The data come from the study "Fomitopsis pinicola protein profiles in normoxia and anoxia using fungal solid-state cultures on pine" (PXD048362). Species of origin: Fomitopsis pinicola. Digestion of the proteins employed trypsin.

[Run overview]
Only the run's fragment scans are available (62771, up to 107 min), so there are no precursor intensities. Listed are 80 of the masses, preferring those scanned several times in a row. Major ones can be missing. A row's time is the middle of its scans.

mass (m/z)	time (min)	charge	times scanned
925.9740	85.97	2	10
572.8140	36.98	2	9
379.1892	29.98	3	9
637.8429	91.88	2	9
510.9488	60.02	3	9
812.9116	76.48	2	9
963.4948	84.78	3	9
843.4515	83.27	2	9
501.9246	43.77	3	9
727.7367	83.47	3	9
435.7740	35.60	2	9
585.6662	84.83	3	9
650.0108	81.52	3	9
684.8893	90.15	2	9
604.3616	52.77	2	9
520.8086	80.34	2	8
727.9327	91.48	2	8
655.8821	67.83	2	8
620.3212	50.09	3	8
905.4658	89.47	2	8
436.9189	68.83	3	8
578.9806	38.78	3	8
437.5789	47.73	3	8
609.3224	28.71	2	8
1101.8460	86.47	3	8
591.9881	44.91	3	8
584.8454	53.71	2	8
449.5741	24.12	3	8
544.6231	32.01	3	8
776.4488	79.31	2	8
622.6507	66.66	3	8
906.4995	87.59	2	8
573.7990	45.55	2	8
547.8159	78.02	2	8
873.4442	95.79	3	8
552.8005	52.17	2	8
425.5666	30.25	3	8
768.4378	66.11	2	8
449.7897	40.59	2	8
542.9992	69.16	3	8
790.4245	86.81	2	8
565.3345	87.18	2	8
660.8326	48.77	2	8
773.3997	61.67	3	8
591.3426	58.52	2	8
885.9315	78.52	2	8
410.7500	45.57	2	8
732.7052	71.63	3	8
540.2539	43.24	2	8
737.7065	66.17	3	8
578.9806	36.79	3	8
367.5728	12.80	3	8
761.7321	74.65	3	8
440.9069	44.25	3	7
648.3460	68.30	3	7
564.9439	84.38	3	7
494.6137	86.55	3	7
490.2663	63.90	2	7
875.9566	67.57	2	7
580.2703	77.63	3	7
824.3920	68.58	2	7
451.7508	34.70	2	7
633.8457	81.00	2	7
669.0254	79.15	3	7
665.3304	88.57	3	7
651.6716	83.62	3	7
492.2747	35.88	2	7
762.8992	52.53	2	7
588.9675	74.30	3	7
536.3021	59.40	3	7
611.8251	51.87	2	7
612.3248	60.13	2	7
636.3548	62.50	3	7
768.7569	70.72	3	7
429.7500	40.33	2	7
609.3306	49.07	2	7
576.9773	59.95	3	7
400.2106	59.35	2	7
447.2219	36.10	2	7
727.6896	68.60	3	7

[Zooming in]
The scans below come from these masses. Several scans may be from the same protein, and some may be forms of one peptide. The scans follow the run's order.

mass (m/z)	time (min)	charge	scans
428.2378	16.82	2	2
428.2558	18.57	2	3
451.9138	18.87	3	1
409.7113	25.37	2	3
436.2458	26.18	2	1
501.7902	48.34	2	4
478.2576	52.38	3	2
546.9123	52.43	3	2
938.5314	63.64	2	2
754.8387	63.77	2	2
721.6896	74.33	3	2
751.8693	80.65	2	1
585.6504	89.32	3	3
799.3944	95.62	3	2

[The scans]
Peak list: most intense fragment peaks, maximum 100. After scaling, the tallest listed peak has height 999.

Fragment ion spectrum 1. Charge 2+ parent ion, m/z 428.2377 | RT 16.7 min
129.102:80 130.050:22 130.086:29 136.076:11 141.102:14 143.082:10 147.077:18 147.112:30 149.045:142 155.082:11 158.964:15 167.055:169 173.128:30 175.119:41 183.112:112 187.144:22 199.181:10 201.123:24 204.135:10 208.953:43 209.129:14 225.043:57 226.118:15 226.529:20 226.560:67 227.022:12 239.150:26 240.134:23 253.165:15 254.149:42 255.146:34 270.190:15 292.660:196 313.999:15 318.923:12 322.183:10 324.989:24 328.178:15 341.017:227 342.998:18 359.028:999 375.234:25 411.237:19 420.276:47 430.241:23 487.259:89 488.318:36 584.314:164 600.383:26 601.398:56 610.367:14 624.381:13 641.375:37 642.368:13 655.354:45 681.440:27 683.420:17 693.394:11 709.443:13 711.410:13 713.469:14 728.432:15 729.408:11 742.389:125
Matches:
- LSATPNPR | doubtful
- LASTPNPR | doubtful
The order of two neighbouring residues is in doubt.
Peak labels, taking the likeliest candidate: a2 173.128 | y1 175.119 | b2-H2O 183.112 | b2 201.123 | b3-H2O 254.149 | y2-NH3 255.146 | y5++ 292.660 | y6++ 328.178 | b6 584.314 | y6 655.354 | y7 742.389

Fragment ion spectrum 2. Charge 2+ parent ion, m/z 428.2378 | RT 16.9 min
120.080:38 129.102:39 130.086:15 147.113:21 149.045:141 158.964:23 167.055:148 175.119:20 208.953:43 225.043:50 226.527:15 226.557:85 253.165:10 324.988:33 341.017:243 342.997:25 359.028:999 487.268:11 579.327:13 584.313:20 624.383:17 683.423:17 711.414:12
Matches:
- LASTPNPR | tentative
Source protein: RING-type domain-containing protein (DAEQUDRAFT_725181, A0A165REC2, Daedalea quercina), if the peptide is right
Peak labels: y1 175.119 | b6 584.313

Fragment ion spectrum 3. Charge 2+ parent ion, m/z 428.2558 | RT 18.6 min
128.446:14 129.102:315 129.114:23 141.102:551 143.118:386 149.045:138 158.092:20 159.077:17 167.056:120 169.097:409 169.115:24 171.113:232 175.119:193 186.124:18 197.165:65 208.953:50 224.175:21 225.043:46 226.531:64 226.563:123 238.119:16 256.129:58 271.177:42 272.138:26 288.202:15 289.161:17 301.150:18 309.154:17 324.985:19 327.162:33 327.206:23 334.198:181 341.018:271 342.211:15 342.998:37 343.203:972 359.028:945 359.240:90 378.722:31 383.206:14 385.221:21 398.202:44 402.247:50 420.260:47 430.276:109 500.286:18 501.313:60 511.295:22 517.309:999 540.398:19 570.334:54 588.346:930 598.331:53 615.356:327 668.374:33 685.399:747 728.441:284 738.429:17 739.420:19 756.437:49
Matches:
- VAPASAAIR | confident
Source protein: Catalase (FOMPIDRAFT_1147363, S8E811, Fomitopsis schrenkii)
Peak labels: imm(R) 129.114 | internal AP-CO 141.102 | a2 143.118 | y1-NH3 158.092 | internal AS 159.077 | internal AP 169.097 | b2 171.113 | y1 175.119 | internal PAS-H2O 238.119 | internal PAS 256.129 | y2-NH3 271.177 | y2 288.202 | internal ASAA 301.150 | y7-H2O++ 334.198 | y3-NH3 342.211 | y7++ 343.203 | y3 359.240 | y8++ 378.722 | internal PASAA 398.202 | y4 430.276 | y5-NH3 500.286 | y5 517.309 | y6-H2O 570.334 | y6 588.346 | y7-NH3 668.374 | y7 685.399 | y8-H2O 738.429 | y8 756.437

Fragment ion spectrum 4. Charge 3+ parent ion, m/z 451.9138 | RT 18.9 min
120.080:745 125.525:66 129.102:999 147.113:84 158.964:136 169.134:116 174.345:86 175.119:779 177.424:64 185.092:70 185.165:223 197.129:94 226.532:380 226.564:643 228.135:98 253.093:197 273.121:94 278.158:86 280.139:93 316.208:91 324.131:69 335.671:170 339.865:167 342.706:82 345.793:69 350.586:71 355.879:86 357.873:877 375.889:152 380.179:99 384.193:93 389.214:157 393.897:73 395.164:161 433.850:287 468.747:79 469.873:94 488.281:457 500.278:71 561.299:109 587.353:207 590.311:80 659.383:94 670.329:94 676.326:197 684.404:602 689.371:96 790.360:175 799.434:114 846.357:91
Matches:
- FKAAHDPVVVDR | confident
Source protein: Thioredoxin domain-containing protein (FOMPIDRAFT_40806, S8EDP7, Fomitopsis schrenkii)
Peak labels: imm(F) 120.080 | y1 175.119 | y2-NH3 273.121 | b5++ 278.158 | internal AAH 280.139 | internal AHD 324.131 | b6++ 335.671 | y6++ 342.706 | b7++ 384.193 | y3 389.214 | internal AAHD 395.164 | y8++ 468.747 | y4 488.281 | y5 587.353 | b11++ 590.311 | b6 670.329 | y6 684.404 | y7 799.434

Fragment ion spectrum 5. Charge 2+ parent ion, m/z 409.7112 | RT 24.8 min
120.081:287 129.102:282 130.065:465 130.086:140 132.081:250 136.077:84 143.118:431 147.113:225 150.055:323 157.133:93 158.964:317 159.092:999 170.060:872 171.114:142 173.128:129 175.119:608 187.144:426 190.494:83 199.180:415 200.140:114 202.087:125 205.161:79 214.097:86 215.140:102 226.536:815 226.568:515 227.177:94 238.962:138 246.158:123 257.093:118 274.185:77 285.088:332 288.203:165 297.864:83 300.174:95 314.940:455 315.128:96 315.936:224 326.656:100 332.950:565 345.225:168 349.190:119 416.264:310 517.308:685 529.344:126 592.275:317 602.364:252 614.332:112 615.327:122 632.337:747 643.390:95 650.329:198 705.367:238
Matches:
- WDTAVAR | confident
Source protein: Thioredoxin domain-containing protein (FOMPIDRAFT_40806, S8EDP7, Fomitopsis schrenkii)
Peak labels: imm(W) 159.092 | y1 175.119 | y2 246.158 | y3 345.225 | y4 416.264 | y5 517.308 | y6-H2O 614.332 | y6 632.337

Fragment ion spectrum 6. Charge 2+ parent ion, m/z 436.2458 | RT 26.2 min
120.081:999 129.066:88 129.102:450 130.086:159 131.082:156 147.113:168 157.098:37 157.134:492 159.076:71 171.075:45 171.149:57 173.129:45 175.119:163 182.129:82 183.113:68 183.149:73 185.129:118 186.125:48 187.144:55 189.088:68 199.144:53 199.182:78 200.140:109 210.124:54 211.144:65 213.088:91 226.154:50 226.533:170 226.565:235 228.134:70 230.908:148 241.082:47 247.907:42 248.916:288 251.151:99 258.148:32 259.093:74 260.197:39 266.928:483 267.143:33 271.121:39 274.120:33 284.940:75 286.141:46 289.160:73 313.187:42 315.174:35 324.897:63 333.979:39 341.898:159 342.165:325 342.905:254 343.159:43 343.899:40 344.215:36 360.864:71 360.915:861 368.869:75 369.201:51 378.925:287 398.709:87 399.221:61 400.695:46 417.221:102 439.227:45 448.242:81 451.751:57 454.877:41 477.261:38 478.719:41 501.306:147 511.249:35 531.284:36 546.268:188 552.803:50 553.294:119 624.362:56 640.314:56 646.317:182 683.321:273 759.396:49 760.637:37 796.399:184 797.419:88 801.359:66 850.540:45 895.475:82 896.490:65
Matches: no reliable match
Part of the spectrum fits: ALQVVLHEQGGR, charge 3, m/z 436.25; its peaks: y1 175.119 | b2 185.129 | y3 289.160 | b3 313.187 | y4 417.221 | y6 683.321 | y8 895.475

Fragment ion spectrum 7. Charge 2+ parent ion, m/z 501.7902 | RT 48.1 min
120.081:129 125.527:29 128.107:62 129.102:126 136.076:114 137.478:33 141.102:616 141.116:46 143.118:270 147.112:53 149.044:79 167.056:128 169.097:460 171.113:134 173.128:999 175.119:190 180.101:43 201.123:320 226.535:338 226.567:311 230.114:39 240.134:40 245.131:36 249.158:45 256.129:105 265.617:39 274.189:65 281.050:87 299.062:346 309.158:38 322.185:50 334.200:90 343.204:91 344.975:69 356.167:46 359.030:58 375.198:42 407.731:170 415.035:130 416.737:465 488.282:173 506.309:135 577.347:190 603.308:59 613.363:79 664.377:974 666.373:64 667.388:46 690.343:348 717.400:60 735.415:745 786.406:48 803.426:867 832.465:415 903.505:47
Relative to scan 3, this peptide measures about 147.07 Da heavier. Shared peaks include that scan's b2. Shifted by that mass: scan 3's y1 to 322.185 (y2 here), y3 to 506.309 (y4 here), y4 to 577.347 (y5 here), y5 to 664.377 (y6 here), y6 to 735.415 (y7 here).
Matches:
- VAPASAAIRF | confident
Source protein: Catalase (FOMPIDRAFT_1147363, S8E811, Fomitopsis schrenkii)
Peak labels: imm(F) 120.081 | a2 143.118 | b2 171.113 | internal ASA 230.114 | internal APA 240.134 | internal PAS 256.129 | y2 322.185 | y8-H2O++ 407.731 | y8++ 416.737 | y4 506.309 | y5 577.347 | y6 664.377 | y7-H2O 717.400 | y7 735.415 | y8 832.465 | y9 903.505

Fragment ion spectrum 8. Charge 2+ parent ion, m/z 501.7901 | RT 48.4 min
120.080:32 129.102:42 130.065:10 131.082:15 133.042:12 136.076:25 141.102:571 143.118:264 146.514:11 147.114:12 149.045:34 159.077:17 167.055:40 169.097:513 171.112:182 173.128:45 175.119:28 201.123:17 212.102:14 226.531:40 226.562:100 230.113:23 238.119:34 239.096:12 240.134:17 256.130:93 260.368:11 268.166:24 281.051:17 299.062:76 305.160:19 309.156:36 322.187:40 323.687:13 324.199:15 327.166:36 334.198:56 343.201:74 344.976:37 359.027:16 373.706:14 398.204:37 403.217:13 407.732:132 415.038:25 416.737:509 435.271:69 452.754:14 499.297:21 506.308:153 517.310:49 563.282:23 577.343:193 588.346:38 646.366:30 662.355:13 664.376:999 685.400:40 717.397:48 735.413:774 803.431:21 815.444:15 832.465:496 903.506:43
The same precursor as scan 7 and at about the same time. Shared peaks include that scan's y2, y4, y5, y6, y7, y8, y8++ and y9.
Matches:
- VAPASAAIRF | confident
Source protein: Catalase (FOMPIDRAFT_1147363, S8E811, Fomitopsis schrenkii)
Peak labels: imm(F) 120.080 | internal AS-CO 131.082 | internal AP-CO 141.102 | a2 143.118 | internal AS 159.077 | internal AP 169.097 | b2 171.112 | internal ASA-H2O 212.102 | internal ASA 230.113 | internal PAS-H2O 238.119 | internal APA 240.134 | internal PAS 256.130 | b3 268.166 | y2-NH3 305.160 | y2 322.187 | y6-H2O++ 323.687 | internal APAS 327.166 | internal PASAA 398.204 | y8-H2O++ 407.732 | y8++ 416.737 | y3 435.271 | y4 506.308 | y5 577.343 | y6-H2O 646.366 | y6 664.376 | y7-H2O 717.397 | y7 735.413 | y8-NH3 815.444 | y8 832.465 | y9 903.506

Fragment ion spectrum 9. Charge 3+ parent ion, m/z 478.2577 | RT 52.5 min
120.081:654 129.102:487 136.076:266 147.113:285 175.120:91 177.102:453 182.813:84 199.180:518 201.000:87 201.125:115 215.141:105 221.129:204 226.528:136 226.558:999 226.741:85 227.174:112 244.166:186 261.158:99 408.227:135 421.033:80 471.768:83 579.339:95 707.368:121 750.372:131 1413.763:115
Matches:
- IITFNHEGIFNK | fairly confident
Source protein: Thioredoxin domain-containing protein (FOMPIDRAFT_40806, S8EDP7, Fomitopsis schrenkii)
Peak labels: imm(F) 120.081 | y1-H2O 129.102 | y1 147.113 | a2 199.180 | b2 227.174 | y2 261.158 | y3 408.227 | y6 707.368

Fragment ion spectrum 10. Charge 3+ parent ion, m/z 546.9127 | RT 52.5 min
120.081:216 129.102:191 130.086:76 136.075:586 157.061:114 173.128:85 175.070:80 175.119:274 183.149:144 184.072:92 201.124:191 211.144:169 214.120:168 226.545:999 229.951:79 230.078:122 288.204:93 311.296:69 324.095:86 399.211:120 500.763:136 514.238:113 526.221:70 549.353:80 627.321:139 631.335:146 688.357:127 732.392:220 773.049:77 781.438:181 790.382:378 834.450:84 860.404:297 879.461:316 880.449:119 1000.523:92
Matches:
- NDMDYPIYIDSHR | confident
Source protein: Thioredoxin domain-containing protein (FOMPIDRAFT_40806, S8EDP7, Fomitopsis schrenkii)
Peak labels: imm(Y) 136.075 | y1 175.119 | b2 230.078 | y3 399.211 | y8++ 500.763 | y4 514.238 | y5 627.321 | y6 790.382 | y8 1000.523

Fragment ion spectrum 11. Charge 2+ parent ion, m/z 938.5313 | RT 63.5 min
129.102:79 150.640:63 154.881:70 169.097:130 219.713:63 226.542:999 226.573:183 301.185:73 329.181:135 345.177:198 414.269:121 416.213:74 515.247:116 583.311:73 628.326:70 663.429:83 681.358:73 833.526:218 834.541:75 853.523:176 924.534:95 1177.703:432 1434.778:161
Matches:
- IASGIGEAPGVAPLKVAPASA | fairly confident
Source protein: Catalase (FOMPIDRAFT_1147363, S8E811, Fomitopsis schrenkii)
Peak labels: a4 301.185 | b4 329.181 | y4 345.177 | y5 416.213 | b7 628.326 | b8-H2O 681.358 | y9 853.523 | y10 924.534 | y13 1177.703 | y16 1434.778

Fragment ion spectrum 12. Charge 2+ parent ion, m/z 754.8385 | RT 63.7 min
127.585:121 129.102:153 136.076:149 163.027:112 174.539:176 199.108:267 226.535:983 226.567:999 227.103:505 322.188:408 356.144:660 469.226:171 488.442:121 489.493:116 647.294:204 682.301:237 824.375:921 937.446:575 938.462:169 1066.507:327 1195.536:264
Matches:
- ESPEELAAMNDFR | confident
Source protein: Thioredoxin domain-containing protein (FOMPIDRAFT_40806, S8EDP7, Fomitopsis schrenkii)
Peak labels: y2 322.188 | internal PEE 356.144 | y8++ 469.226 | y5 682.301 | y7 824.375 | y8 937.446 | y9 1066.507 | y10 1195.536

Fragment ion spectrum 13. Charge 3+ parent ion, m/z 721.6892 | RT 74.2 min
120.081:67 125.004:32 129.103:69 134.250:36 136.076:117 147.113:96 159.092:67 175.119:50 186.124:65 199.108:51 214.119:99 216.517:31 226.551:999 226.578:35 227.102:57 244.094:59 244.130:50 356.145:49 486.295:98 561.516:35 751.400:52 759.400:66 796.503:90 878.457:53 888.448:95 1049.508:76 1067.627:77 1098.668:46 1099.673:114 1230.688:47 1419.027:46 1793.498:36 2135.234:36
Matches:
- DQIVHWVGNPEEMAAPLEK | fairly confident
Source protein: Thioredoxin domain-containing protein (FOMPIDRAFT_40806, S8EDP7, Fomitopsis schrenkii)
Peak labels: y1-H2O 129.103 | y1 147.113 | imm(W) 159.092 | b2 244.094 | internal PEE 356.145 | y4 486.295 | y7 759.400 | b7 878.457 | y8 888.448 | b9 1049.508

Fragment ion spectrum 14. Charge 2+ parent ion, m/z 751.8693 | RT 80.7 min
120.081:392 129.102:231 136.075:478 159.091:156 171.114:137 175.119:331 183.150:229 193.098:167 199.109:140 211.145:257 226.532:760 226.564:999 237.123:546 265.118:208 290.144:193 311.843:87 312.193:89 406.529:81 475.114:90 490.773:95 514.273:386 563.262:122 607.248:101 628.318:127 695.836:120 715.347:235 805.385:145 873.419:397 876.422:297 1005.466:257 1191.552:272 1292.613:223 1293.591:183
Matches:
- LPTWEALEEQMR | confident
Source protein: Thioredoxin domain-containing protein (FOMPIDRAFT_40806, S8EDP7, Fomitopsis schrenkii)
Peak labels: imm(W) 159.091 | y1 175.119 | a2 183.150 | b2 211.145 | b3 312.193 | y4 563.262 | y6 805.385 | y7 876.422 | y8 1005.466 | y9 1191.552 | y10 1292.613

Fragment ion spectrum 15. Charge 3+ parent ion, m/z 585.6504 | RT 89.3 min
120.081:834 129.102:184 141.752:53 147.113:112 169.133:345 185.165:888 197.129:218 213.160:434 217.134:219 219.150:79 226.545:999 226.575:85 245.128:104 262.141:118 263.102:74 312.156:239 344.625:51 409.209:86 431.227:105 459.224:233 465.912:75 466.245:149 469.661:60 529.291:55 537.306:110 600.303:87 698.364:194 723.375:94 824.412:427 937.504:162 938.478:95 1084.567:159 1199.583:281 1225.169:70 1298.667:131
Matches: no peptide assigned

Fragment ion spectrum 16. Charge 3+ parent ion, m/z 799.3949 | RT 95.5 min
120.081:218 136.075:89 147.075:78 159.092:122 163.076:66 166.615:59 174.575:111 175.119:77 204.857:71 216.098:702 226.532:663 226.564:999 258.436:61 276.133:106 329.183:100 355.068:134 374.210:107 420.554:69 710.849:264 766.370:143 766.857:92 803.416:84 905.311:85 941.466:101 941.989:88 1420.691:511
Matches:
- TNIWSVFQPLYEDKWDQAR | fairly confident
Source protein: Thioredoxin domain-containing protein (FOMPIDRAFT_40806, S8EDP7, Fomitopsis schrenkii)
Peak labels: imm(F) 120.081 | imm(Y) 136.075 | imm(W) 159.092 | y1 175.119 | b2 216.098 | internal FQ 276.133 | b3 329.183 | internal PLY 374.210 | y11++ 710.849 | y12-NH3++ 766.370 | y6 803.416 | y15++ 941.466 | y11 1420.691

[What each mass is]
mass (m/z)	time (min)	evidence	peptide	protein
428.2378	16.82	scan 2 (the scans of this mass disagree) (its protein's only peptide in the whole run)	LASTPNPR (only a guess)	RING-type domain-containing protein (A0A165REC2), if the peptide is right (rests on one peptide)
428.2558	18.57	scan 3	VAPASAAIR	Catalase (S8E811)
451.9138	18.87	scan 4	FKAAHDPVVVDR	Thioredoxin domain-containing protein (S8EDP7)
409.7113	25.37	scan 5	WDTAVAR	Thioredoxin domain-containing protein (S8EDP7)
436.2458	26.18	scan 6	not assigned	-
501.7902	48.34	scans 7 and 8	VAPASAAIRF	Catalase (S8E811)
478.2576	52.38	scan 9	IITFNHEGIFNK	Thioredoxin domain-containing protein (S8EDP7)
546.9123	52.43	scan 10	NDMDYPIYIDSHR	Thioredoxin domain-containing protein (S8EDP7)
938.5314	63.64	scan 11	IASGIGEAPGVAPLKVAPASA	Catalase (S8E811)
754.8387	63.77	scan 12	ESPEELAAMNDFR	Thioredoxin domain-containing protein (S8EDP7)
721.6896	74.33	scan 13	DQIVHWVGNPEEMAAPLEK	Thioredoxin domain-containing protein (S8EDP7)
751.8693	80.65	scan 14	LPTWEALEEQMR	Thioredoxin domain-containing protein (S8EDP7)
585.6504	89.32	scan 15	not assigned	-
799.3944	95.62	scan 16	TNIWSVFQPLYEDKWDQAR	Thioredoxin domain-containing protein (S8EDP7)

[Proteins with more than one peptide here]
- Scans 3, 7, 8 and 11: 3 peptides of Catalase (FOMPIDRAFT_1147363, S8E811, Fomitopsis schrenkii). These scans cover residues 482-506 of its 512 residues.
- Scans 4, 5, 9, 10, 12, 13, 14 and 16: 8 peptides of Thioredoxin domain-containing protein (FOMPIDRAFT_40806, S8EDP7, Fomitopsis schrenkii). These scans cover residues 8-58, 65-76, 153-164, 180-192 and 217-235 of its 240 residues.